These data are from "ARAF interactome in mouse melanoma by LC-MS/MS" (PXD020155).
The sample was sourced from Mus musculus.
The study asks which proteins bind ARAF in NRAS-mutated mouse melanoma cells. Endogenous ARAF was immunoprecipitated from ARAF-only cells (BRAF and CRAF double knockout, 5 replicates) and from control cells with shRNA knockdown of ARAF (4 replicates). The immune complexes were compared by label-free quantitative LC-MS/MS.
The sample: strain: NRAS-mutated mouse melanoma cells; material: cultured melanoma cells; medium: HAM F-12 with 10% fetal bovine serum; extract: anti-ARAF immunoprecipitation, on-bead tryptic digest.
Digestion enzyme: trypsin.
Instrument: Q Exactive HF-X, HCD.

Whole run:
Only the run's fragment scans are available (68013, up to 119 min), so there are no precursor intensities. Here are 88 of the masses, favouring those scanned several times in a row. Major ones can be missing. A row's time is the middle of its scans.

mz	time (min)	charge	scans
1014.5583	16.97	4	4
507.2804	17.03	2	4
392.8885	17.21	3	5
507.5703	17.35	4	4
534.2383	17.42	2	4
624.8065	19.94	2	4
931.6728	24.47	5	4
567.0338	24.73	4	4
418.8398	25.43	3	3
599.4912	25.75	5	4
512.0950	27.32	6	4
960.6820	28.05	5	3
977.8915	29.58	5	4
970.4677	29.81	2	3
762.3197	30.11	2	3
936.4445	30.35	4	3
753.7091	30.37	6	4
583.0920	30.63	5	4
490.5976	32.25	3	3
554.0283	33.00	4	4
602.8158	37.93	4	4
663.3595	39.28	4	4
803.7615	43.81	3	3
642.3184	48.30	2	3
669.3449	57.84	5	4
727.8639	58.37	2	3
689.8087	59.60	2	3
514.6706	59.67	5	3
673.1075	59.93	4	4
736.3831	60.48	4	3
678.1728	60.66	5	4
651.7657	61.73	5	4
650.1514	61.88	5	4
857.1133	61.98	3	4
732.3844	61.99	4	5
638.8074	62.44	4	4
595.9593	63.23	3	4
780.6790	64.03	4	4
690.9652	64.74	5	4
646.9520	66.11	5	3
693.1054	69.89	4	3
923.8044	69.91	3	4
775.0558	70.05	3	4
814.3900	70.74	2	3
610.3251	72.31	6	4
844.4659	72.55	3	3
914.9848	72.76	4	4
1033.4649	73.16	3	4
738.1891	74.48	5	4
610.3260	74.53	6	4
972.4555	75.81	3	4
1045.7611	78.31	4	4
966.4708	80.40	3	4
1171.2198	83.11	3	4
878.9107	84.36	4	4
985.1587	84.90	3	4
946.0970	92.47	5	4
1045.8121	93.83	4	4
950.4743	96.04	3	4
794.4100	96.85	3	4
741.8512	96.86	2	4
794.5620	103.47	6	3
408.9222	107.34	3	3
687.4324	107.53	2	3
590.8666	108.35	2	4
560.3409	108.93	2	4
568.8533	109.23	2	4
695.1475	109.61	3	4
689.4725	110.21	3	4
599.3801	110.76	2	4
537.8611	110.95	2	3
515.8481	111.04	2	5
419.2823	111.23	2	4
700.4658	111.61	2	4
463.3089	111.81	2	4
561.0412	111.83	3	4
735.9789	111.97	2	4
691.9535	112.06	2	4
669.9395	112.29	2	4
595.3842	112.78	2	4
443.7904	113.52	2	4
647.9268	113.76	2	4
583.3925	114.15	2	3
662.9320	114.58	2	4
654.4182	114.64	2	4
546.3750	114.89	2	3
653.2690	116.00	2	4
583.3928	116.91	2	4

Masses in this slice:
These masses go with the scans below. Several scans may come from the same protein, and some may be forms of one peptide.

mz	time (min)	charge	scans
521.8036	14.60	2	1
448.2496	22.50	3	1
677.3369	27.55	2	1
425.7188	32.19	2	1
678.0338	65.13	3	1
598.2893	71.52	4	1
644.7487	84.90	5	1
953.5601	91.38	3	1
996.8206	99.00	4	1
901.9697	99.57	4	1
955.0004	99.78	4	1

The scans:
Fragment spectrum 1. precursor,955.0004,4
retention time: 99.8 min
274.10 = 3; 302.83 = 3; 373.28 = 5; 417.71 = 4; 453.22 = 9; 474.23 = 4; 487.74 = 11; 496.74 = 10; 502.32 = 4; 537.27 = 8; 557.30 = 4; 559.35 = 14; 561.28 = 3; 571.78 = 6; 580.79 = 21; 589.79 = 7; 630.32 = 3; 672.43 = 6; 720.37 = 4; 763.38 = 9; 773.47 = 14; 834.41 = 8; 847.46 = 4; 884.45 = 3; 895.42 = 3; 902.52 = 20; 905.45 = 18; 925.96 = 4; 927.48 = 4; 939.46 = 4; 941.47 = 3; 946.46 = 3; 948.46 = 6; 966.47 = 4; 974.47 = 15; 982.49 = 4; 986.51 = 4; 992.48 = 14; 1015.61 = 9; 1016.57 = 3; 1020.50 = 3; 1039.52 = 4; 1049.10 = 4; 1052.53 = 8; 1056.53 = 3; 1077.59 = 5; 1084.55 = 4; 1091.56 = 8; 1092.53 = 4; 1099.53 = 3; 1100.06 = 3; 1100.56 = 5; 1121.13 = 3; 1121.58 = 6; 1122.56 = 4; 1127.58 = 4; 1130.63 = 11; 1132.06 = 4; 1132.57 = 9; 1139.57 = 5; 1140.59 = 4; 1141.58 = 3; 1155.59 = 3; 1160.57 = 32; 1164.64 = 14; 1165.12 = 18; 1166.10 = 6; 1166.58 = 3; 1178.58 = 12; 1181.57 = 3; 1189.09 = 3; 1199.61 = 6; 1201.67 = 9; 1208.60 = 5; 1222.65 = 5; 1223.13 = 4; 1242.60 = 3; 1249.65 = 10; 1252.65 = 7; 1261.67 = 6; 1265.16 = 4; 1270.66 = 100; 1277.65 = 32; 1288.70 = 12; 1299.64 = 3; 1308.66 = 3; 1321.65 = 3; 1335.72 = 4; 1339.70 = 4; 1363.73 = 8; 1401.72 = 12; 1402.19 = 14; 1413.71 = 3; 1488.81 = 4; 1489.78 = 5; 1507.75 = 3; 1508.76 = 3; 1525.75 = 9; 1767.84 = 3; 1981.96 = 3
Annotation: 373.28 y3 +ILK, 502.32 y4 +E, 559.35 y5 +G, 672.43 y6 +I, 773.47 y7 +T, 902.52 y8 +E, 1015.61 y9 +I, 1130.63 y10 +D, 1201.67 y11 +A, 1288.70 y12 +S, 1488.81 y14 +SI, 1049.10 y19²⁺, 1077.59 y20²⁺ +G, 1121.13 y21²⁺ +S, 1164.64 y22²⁺ +S, 1270.66 y24²⁺ +PD, 847.46 y24³⁺, 1363.73 y26²⁺ +SV, 557.30 b5, 720.37 b6 +Y, 834.41 b7 +N, 417.71 b7²⁺, 905.45 b8 +A, 453.22 b8²⁺, 992.48 b9 +S, 496.74 b9²⁺, 1091.56 b10 +V, 1178.58 b11 +S, 589.79 b11²⁺, 1277.65 b12 +V, 1208.60 b23²⁺, 1265.16 b24²⁺ +I, 1308.66 b25²⁺ +S, 1401.72 b27²⁺ +AD, 1261.67 y24-H2O²⁺, 974.47 b9-H2O, 487.74 b9-H2O²⁺, 537.27 b10-H2O²⁺, 1160.57 b11-H2O, 580.79 b11-H2O²⁺, 630.32 b12-H2O²⁺, 1099.53 b21-H2O²⁺, 1199.61 b23-H2O²⁺, 1299.64 b25-H2O²⁺, 1249.65 a12, 274.10 internal-SAD
Assignment: ALRTDYNASVSVPDSSGPERILSISADIETIGEILK [0.99]
Source protein: Heterogeneous nuclear ribonucleoprotein K (Hnrnpk, P61979)

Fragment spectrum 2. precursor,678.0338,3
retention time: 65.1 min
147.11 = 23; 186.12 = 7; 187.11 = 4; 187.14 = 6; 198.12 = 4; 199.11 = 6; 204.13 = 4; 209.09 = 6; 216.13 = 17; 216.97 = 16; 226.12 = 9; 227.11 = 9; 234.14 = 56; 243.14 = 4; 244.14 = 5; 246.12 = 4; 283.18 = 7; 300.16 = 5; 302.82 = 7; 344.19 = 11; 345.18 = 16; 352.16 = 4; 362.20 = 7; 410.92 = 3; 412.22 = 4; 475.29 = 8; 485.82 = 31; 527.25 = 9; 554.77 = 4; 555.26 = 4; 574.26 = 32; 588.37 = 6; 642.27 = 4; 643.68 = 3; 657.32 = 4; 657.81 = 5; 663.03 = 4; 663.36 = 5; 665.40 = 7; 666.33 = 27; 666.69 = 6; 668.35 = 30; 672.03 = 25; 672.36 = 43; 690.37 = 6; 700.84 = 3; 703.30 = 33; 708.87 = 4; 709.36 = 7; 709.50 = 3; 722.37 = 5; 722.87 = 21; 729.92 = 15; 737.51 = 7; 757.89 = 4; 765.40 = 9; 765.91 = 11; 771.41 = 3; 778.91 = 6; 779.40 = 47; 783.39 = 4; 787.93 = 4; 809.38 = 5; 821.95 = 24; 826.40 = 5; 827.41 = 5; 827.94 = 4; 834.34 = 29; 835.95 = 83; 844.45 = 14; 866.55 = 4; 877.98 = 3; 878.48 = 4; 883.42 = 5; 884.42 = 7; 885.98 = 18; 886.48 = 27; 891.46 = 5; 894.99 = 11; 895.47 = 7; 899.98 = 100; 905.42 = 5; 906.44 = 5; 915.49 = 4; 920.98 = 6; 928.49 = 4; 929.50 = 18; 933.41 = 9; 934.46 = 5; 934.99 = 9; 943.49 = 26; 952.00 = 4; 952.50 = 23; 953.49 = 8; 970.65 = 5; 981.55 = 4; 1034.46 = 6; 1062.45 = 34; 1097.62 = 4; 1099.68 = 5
Annotation: 147.11 y1 +K, 234.14 y2 +S, 362.20 y3 +Q, 475.29 y4 +L, 588.37 y5 +L, 970.65 y8 +LRI, 485.82 y8²⁺, 1099.68 y9 +E, 665.40 y11²⁺ +MV, 729.92 y12²⁺ +E, 894.99 y15²⁺ +NTD, 244.14 b2 +SR, 574.26 b5 +NTD, 703.30 b6 +E, 352.16 b6²⁺, 834.34 b7 +M, 933.41 b8 +V, 1062.45 b9 +E, 666.33 b11²⁺ +LR, 722.87 b12²⁺ +I, 779.40 b13²⁺ +L, 835.95 b14²⁺ +L, 899.98 b15²⁺ +Q, 943.49 b16²⁺ +S, 216.13 y2-H2O, 344.19 y3-H2O, 345.18 y3-NH3, 778.91 y13-NH3²⁺, 885.98 y15-H2O²⁺, 227.11 b2-NH3, 657.32 b11-H2O²⁺, 657.81 b11-NH3²⁺, 891.46 b15-NH3²⁺, 934.99 b16-NH3²⁺, 905.42 a8, 1034.46 a9, 672.03 prec-H2O³⁺, 672.36 prec-NH3³⁺, 886.48 y15-H2O²⁺+i
Assignment: SRNTDEMVELRILLQSK [0.99]
Source protein: Heterogeneous nuclear ribonucleoprotein K (Hnrnpk, P61979)

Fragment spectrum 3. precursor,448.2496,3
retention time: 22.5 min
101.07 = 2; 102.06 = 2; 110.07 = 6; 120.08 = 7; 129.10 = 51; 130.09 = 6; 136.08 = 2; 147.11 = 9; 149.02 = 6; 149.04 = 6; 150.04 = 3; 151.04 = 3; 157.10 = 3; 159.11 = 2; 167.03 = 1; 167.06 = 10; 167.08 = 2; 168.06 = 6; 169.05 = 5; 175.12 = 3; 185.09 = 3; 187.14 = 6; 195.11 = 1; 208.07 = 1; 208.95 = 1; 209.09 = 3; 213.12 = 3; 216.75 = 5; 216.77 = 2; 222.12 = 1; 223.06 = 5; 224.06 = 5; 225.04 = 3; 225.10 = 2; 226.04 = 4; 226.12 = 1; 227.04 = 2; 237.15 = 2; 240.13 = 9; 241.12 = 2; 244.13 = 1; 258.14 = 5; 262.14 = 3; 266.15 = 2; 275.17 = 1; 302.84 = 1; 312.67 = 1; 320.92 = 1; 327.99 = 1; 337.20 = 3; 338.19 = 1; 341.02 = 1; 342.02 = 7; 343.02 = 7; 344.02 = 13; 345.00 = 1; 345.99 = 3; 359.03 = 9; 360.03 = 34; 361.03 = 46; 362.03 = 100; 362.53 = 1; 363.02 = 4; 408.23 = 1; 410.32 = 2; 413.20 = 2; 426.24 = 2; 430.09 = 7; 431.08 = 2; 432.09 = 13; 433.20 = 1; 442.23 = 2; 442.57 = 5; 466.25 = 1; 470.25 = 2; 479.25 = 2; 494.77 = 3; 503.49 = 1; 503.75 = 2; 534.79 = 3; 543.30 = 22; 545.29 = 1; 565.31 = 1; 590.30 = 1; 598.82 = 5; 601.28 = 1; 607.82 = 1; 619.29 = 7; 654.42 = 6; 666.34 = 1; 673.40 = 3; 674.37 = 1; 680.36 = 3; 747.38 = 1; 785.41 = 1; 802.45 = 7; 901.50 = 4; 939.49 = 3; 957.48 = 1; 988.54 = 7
Annotation: 147.11 y1 +K, 275.17 y2 +Q, 673.40 y5 +ERL, 337.20 y5²⁺, 802.45 y6 +E, 901.50 y7 +V, 988.54 y8 +S, 494.77 y8²⁺, 543.30 y9²⁺ +P, 362.53 y9³⁺, 607.82 y10²⁺ +E, 258.14 b2 +KE, 442.23 b4 +PS, 534.79 b9²⁺, 598.82 b10²⁺ +Q, 129.10 y1-H2O, 130.09 y1-NH3, 785.41 y6-NH3, 240.13 b2-H2O, 241.12 b2-NH3, 590.30 b10-NH3²⁺, 442.57 prec-NH3³⁺, 101.07 imm. Q, 102.06 imm. E
Assignment: KEPSVEERLQK [0.99]
Source protein: Hepatoma-derived growth factor-related protein 2 (Hdgfl2, Q3UMU9)

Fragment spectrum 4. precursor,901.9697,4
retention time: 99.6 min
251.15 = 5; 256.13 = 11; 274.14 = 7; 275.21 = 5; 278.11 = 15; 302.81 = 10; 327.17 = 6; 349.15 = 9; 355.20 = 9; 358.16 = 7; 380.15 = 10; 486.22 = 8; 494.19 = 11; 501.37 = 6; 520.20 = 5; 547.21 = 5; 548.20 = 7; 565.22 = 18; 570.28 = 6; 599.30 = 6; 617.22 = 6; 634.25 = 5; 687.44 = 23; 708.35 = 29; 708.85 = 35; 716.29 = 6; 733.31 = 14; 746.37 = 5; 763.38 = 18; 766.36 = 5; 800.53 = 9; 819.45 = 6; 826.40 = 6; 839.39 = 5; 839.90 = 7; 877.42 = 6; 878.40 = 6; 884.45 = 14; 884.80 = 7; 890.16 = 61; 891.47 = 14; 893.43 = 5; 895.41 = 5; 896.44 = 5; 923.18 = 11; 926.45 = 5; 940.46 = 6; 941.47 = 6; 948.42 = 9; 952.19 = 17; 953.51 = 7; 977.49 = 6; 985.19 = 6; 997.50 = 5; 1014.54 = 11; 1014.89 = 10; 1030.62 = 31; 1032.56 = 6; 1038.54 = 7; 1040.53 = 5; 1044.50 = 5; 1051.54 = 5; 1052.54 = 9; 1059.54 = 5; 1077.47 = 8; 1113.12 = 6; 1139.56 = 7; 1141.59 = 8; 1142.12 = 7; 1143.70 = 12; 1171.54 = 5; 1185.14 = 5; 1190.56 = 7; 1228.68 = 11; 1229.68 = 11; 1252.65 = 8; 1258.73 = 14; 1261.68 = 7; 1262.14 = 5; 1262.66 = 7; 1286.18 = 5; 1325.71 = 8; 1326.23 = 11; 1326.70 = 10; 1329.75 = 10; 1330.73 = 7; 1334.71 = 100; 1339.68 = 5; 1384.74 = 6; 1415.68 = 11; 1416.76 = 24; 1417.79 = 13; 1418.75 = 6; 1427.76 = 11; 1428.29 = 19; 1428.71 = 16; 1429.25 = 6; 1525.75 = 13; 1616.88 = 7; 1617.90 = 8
Annotation: 275.21 y2 +KK, 501.37 y4 +IL, 687.44 y6 +GE, 800.53 y7 +I, 1030.62 y9 +ET, 1143.70 y10 +I, 1258.73 y11 +D, 1329.75 y12 +A, 1616.88 y15 +SIS, 1113.12 y20²⁺, 1228.68 y23²⁺ +SSG, 819.45 y23³⁺, 1286.18 y24²⁺ +D, 1334.71 y25²⁺ +P, 890.16 y25³⁺, 923.18 y26³⁺ +V, 1427.76 y27²⁺ +S, 952.19 y27³⁺, 985.19 y28³⁺ +V, 380.15 b3 +TDY, 494.19 b4 +N, 565.22 b5 +A, 1325.71 y25-H2O²⁺, 1326.23 y25-NH3²⁺, 1418.75 y27-H2O²⁺, 547.21 b5-H2O, 548.20 b5-NH3, 634.25 b6-H2O, 733.31 b7-H2O, 256.13 internal-SVS-H2O, 274.14 internal-SVS, 278.11 internal-YN, 349.15 internal-YNA, 358.16 internal-DIE, 1617.90 y15+i
Assignment: TDYNASVSVPDSSGPERILSISADIETIGEILKK [0.99]
Source protein: Heterogeneous nuclear ribonucleoprotein K (Hnrnpk, P61979)

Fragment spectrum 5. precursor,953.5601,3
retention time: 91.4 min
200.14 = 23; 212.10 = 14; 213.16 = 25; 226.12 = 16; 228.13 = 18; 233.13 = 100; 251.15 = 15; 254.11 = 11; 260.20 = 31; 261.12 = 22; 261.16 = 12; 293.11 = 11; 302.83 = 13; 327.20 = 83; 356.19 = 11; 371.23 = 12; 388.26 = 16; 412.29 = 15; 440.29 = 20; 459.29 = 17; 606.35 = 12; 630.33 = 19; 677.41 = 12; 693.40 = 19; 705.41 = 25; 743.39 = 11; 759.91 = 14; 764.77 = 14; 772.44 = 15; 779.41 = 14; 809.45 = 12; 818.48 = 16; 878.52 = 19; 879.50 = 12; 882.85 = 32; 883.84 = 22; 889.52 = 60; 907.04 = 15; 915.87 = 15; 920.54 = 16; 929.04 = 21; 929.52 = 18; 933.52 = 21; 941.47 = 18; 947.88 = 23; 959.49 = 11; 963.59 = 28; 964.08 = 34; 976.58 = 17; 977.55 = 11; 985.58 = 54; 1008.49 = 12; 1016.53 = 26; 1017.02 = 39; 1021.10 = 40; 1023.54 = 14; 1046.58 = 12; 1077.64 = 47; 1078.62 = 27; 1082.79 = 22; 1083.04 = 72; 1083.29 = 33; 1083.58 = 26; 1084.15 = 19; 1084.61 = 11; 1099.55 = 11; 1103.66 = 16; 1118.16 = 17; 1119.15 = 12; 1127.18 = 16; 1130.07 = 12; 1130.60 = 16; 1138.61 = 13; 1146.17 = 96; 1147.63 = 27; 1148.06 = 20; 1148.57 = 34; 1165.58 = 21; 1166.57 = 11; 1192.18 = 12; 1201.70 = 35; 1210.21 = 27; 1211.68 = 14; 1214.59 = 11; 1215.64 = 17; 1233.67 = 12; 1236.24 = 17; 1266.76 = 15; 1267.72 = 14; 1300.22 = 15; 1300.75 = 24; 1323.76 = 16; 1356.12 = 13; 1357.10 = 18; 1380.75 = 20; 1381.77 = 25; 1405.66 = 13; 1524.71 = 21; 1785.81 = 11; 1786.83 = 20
Annotation: 260.20 y2 +LK, 388.26 y3 +Q, 459.29 y4 +A, 693.40 y6 +SF, 889.52 y8 +PV, 1103.66 y10 +TL, 907.04 y16²⁺, 963.59 y17²⁺ +L, 1021.10 y18²⁺ +D, 1077.64 y19²⁺ +L, 1146.17 y20²⁺ +H, 1210.21 y21²⁺ +Q, 1266.76 y22²⁺ +L, 1323.76 y23²⁺ +N, 882.85 y23³⁺, 915.87 y24³⁺ +V, 213.16 b2 +LV, 327.20 b3 +N, 440.29 b4 +L, 705.41 b6 +QH, 818.48 b7 +L, 933.52 b8 +D, 772.44 b13²⁺, 878.52 b15²⁺ +LV, 929.04 b16²⁺ +T, 985.58 b17²⁺ +L, 1127.18 b20²⁺ +PVS, 1300.22 b23²⁺ +FAQ, 371.23 y3-NH3, 1201.70 y21-NH3²⁺, 920.54 b16-NH3²⁺, 976.58 b17-H2O²⁺, 1118.16 b20-H2O²⁺, 1192.18 b21-NH3²⁺, 412.29 a4, 947.88 prec-NH3³⁺, 200.14 internal-NL-CO, 228.13 internal-NL, 251.15 internal-HL, 356.19 internal-NLQ, 630.33 internal-PVSFAQ
Assignment: LVNLQHLDLLNNRLVTLPVSFAQLK [0.99]
Source protein: Leucine-rich repeat-containing protein 59 (Lrrc59, Q922Q8)

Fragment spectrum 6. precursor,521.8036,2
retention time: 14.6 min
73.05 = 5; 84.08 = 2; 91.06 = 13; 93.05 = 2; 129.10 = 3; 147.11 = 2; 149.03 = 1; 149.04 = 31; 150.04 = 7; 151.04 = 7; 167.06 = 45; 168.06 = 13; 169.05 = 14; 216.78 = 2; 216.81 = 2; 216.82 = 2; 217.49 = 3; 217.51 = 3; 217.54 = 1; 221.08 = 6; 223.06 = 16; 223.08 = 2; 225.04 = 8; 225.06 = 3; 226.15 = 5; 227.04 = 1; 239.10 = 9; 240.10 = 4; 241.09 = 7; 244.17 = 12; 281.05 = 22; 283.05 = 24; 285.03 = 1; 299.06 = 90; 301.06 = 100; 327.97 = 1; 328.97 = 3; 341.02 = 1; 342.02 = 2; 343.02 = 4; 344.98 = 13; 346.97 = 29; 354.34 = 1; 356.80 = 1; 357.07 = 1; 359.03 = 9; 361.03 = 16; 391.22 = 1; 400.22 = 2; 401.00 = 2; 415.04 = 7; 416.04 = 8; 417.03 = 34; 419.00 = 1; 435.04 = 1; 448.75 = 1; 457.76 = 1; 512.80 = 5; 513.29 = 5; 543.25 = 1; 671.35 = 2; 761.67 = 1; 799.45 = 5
Annotation: 147.11 y1 +K, 244.17 y2 +P, 543.25 b4, 671.35 b5 +K, 799.45 b6 +K, 400.22 b6²⁺, 448.75 b7²⁺ +P, 129.10 y1-H2O, 226.15 y2-H2O, 391.22 b6-H2O²⁺, 512.80 prec-H2O²⁺, 513.29 prec-NH3²⁺, 84.08 imm. K-NH3
Assignment: REQEKKPK [0.90]
Source protein: Leucine-rich repeat-containing protein 59 (Lrrc59, Q922Q8)

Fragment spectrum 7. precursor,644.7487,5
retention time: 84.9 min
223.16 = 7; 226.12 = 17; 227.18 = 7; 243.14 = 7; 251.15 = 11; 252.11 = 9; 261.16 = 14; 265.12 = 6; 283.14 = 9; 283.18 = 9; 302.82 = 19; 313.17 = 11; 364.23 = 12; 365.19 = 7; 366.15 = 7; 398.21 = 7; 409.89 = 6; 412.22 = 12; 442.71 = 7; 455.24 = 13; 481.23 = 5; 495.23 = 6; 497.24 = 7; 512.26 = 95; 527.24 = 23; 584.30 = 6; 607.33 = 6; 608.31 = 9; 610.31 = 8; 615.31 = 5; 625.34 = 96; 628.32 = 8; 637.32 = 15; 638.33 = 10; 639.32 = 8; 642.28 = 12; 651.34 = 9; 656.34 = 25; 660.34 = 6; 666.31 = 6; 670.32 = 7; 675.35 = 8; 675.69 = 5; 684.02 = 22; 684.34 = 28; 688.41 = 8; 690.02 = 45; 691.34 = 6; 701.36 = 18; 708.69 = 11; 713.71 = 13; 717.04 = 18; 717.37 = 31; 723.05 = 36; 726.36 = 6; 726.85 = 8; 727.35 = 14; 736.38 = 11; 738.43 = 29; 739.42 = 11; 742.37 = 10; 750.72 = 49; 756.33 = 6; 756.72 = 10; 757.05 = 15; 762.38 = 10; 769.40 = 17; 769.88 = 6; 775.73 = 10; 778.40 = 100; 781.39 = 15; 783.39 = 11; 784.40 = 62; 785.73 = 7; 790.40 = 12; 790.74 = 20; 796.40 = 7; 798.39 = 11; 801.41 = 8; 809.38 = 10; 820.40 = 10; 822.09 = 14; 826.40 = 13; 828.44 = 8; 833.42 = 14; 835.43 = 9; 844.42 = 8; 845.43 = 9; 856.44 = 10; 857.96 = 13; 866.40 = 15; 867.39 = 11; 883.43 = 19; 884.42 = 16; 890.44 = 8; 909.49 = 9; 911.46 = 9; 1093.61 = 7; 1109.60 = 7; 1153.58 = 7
Annotation: 261.16 y2 +NK, 398.21 y3 +H, 455.24 y4 +G, 512.26 y5 +G, 625.34 y6 +L, 313.17 y6²⁺, 738.43 y7 +I, 701.36 b12²⁺, 801.41 b14²⁺ +LS, 857.96 b15²⁺ +L, 656.34 b17³⁺ +HD, 690.02 b18³⁺ +T, 723.05 b19³⁺ +V, 756.72 b20³⁺ +T, 790.40 b21³⁺ +T, 495.23 y5-NH3, 608.31 y6-NH3, 497.24 b4-NH3, 252.11 internal-GGH, 365.19 internal-LGGH, 366.15 internal-GGHN, 757.05 b20³⁺+i
Assignment: RLEDELGGRFLDLSLHDTVTTLILGGHNK [0.99]
Source protein: Vacuolar protein sorting-associated protein 16 homolog (Vps16, Q920Q4)

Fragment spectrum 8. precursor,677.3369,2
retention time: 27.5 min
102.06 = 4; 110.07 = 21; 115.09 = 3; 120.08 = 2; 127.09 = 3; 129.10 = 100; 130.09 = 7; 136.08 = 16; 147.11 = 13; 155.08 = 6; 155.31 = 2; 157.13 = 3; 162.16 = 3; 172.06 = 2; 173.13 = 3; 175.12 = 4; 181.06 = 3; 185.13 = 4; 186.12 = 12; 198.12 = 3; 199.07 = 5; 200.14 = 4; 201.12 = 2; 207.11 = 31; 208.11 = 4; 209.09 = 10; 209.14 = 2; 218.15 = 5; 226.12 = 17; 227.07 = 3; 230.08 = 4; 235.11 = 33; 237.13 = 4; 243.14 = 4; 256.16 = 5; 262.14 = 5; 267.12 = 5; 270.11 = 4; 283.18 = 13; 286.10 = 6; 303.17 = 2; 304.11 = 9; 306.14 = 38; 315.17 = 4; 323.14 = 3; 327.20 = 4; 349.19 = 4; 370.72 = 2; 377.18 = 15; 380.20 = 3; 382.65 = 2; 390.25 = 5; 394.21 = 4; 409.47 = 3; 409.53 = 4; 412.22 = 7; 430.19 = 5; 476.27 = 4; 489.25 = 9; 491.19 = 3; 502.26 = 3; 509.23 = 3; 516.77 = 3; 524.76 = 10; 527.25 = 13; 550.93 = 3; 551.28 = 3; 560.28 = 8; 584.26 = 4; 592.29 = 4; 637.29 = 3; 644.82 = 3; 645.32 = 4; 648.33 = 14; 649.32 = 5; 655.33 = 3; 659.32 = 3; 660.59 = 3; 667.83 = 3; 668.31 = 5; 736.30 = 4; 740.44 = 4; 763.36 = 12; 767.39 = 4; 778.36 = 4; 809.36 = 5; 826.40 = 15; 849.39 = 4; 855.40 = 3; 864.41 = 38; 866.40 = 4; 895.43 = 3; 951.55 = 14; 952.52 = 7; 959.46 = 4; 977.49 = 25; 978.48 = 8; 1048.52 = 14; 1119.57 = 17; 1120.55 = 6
Annotation: 147.11 y1 +K, 390.25 y3 +SR, 648.33 y5 +EE, 763.36 y6 +D, 864.41 y7 +T, 977.49 y8 +L, 489.25 y8²⁺, 1048.52 y9 +A, 524.76 y9²⁺, 1119.57 y10 +A, 560.28 y10²⁺, 235.11 b2 +AY, 306.14 b3 +A, 377.18 b4 +A, 129.10 y1-H2O, 130.09 y1-NH3, 502.26 y4-NH3, 551.28 y10-H2O²⁺, 207.11 a2, 349.19 a4, 256.16 internal-AAL, 102.06 imm. E, 136.08 imm. Y
Assignment: AYAALTDEESRK [0.99]
Source protein: Translocation protein SEC63 homolog (Sec63, Q8VHE0)

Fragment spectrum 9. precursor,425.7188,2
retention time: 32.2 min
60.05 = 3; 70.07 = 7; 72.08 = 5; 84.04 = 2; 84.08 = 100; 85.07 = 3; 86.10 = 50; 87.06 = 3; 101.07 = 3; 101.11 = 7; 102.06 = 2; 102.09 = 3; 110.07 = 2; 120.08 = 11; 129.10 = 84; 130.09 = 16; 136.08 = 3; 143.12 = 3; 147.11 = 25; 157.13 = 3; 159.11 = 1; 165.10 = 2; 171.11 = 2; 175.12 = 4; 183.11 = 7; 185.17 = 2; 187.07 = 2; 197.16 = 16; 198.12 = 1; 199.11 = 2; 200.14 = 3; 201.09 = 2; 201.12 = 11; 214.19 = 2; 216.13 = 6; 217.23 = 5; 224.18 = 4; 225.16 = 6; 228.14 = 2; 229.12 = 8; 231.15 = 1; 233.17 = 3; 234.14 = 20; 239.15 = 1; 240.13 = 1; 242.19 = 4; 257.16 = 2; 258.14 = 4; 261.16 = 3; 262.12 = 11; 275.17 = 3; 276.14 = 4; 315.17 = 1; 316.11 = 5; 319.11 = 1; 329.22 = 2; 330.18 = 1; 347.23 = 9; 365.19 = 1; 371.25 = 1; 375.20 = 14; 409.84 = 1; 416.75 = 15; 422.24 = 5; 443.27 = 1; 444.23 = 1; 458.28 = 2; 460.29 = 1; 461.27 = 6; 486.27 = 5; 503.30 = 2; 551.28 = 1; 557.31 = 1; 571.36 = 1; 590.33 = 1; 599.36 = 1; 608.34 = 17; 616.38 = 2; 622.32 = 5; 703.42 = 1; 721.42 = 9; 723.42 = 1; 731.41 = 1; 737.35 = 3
Annotation: 147.11 y1 +K, 275.17 y2 +Q, 422.24 y3 +F, 551.28 y4 +E, 622.32 y5 +A, 737.35 y6 +D, 229.12 b2 +ID, 129.10 y1-H2O, 130.09 y1-NH3, 257.16 y2-H2O, 258.14 y2-NH3, 201.12 a2, 316.11 internal-DAE, 84.04 imm. E-H2O, 84.08 imm. K-NH3, 86.10 imm. L/I, 101.07 imm. Q, 101.11 imm. K, 102.06 imm. E, 120.08 imm. F
Assignment: IDAEFQK [0.70]; else LDAEFQK [0.30]
Mass alone cannot separate the I and L versions.
Source protein: Cytoskeleton-associated protein 5 (Ckap5, A2AGT5) (or a close relative)
Another precursor seems to contribute: KLFNLSK, 2+, precursor 425.26. Ions: 234.14 y2, 242.19 b2, 347.23 y3, 461.27 y4, 608.34 y5, 616.38 b5, 721.42 y6

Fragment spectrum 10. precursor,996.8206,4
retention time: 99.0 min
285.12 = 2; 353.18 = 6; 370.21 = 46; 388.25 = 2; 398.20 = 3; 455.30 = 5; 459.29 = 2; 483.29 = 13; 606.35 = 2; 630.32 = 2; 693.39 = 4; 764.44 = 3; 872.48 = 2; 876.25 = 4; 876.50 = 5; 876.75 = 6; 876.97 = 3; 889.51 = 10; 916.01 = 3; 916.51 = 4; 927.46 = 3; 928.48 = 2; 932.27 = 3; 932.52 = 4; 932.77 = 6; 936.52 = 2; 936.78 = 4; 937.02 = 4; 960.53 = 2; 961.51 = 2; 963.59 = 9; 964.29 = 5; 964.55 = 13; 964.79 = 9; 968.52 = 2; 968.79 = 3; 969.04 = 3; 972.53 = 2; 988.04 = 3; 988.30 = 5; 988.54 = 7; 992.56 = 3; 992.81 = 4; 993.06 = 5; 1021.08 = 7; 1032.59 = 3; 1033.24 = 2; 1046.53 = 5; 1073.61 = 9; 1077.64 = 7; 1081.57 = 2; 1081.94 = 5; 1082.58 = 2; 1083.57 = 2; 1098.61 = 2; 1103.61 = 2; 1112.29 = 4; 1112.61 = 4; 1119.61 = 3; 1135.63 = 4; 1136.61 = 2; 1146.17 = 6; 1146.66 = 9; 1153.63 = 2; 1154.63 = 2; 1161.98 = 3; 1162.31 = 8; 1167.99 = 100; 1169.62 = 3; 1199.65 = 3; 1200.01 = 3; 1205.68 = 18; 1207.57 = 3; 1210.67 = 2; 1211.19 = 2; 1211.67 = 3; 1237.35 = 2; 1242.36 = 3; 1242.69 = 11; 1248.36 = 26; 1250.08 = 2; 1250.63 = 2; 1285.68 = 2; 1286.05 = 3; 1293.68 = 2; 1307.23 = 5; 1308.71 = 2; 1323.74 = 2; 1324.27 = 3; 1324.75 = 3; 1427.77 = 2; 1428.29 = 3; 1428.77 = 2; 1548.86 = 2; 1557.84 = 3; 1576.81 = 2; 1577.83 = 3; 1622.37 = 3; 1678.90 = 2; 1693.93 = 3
Compared with scan 5, the neutral mass is about 1125.59 Da heavier. Shared peaks include scan 5's y4, y6, y8, y17²⁺, y18²⁺, y19²⁺, y20²⁺ and y23²⁺.
Annotation: 388.25 y3 +QLK, 459.29 y4 +A, 606.35 y5 +F, 693.39 y6 +S, 889.51 y8 +PV, 963.59 y17²⁺, 1021.08 y18²⁺ +D, 1077.64 y19²⁺ +L, 1146.17 y20²⁺ +H, 764.44 y20³⁺, 1323.74 y23²⁺ +NLQ, 1073.61 y28³⁺, 1135.63 y30³⁺ +AD, 1167.99 y31³⁺ +P, 1205.68 y32³⁺ +L, 1248.36 y33³⁺ +Q, 936.52 y33⁴⁺, 370.21 b3 +LQQ, 483.29 b4 +L, 1693.93 b15, 916.01 b16²⁺ +H, 972.53 b17²⁺ +L, 1032.59 b27³⁺, 1242.36 b33³⁺, 872.48 y8-NH3, 353.18 b3-NH3, 1548.86 b14-NH3, 455.30 a4, 992.56 prec-NH3⁴⁺, 630.32 internal-PVSFAQ, 916.51 b16²⁺+i, 936.78 y33⁴⁺+i, 937.02 y33⁴⁺+2i, 992.81 prec-NH3⁴⁺+i, 993.06 prec-NH3⁴⁺+2i, 1242.69 b33³⁺+i
Assignment: LQQLPADFGRLVNLQHLDLLNNRLVTLPVSFAQLK [0.90]
Source protein: Leucine-rich repeat-containing protein 59 (Lrrc59, Q922Q8)

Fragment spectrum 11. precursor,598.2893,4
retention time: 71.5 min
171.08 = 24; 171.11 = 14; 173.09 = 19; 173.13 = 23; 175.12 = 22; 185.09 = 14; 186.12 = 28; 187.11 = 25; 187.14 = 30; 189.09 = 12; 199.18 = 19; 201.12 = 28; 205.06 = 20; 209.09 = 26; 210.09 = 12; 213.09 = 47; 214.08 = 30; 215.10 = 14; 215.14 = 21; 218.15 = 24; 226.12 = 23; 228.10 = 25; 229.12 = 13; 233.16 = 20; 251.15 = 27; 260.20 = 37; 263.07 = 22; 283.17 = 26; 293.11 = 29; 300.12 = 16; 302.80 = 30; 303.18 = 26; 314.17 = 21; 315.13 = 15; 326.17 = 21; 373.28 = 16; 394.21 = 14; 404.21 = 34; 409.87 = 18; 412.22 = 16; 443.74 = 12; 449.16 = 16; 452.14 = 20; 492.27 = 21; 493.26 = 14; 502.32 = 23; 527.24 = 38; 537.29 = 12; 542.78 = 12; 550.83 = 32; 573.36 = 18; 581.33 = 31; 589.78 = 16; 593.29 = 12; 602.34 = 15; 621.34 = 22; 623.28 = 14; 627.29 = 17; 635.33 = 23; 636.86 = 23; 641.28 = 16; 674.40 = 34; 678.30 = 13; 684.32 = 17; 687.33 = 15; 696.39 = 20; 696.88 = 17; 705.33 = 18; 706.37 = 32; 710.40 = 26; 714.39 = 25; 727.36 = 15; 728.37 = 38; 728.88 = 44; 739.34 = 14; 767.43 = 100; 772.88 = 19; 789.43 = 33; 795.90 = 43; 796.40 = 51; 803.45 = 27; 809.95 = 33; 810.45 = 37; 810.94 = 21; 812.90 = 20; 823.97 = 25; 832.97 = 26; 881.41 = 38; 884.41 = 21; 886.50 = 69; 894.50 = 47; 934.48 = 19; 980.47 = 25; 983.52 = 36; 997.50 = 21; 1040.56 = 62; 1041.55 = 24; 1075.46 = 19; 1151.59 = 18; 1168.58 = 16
Annotation: none made
Assignment: unknown

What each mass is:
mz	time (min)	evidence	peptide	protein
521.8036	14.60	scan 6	REQEKKPK	Lrrc59
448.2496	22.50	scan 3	KEPSVEERLQK	Hdgfl2
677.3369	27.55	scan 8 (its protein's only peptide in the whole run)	AYAALTDEESRK	Sec63 (rests on one peptide)
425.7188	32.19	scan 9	IDAEFQK (I or L uncertain)	Ckap5 (or a close relative)
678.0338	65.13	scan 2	SRNTDEMVELRILLQSK	Hnrnpk
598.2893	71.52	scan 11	unassigned	-
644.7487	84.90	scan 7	RLEDELGGRFLDLSLHDTVTTLILGGHNK	Vps16
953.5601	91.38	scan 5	LVNLQHLDLLNNRLVTLPVSFAQLK	Lrrc59
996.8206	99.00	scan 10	LQQLPADFGRLVNLQHLDLLNNRLVTLPVSFAQLK	Lrrc59
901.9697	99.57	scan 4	TDYNASVSVPDSSGPERILSISADIETIGEILKK	Hnrnpk
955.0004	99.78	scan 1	ALRTDYNASVSVPDSSGPERILSISADIETIGEILK	Hnrnpk

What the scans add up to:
- Scans 1, 2 and 4: 3 peptides of Heterogeneous nuclear ribonucleoprotein K (Hnrnpk, P61979). These scans cover residues 36-52 and 67-103 of its 463 residues.
- Scans 5, 6 and 10: 3 peptides of Leucine-rich repeat-containing protein 59 (Lrrc59, Q922Q8). These scans cover residues 74-108 and 211-218 of its 307 residues.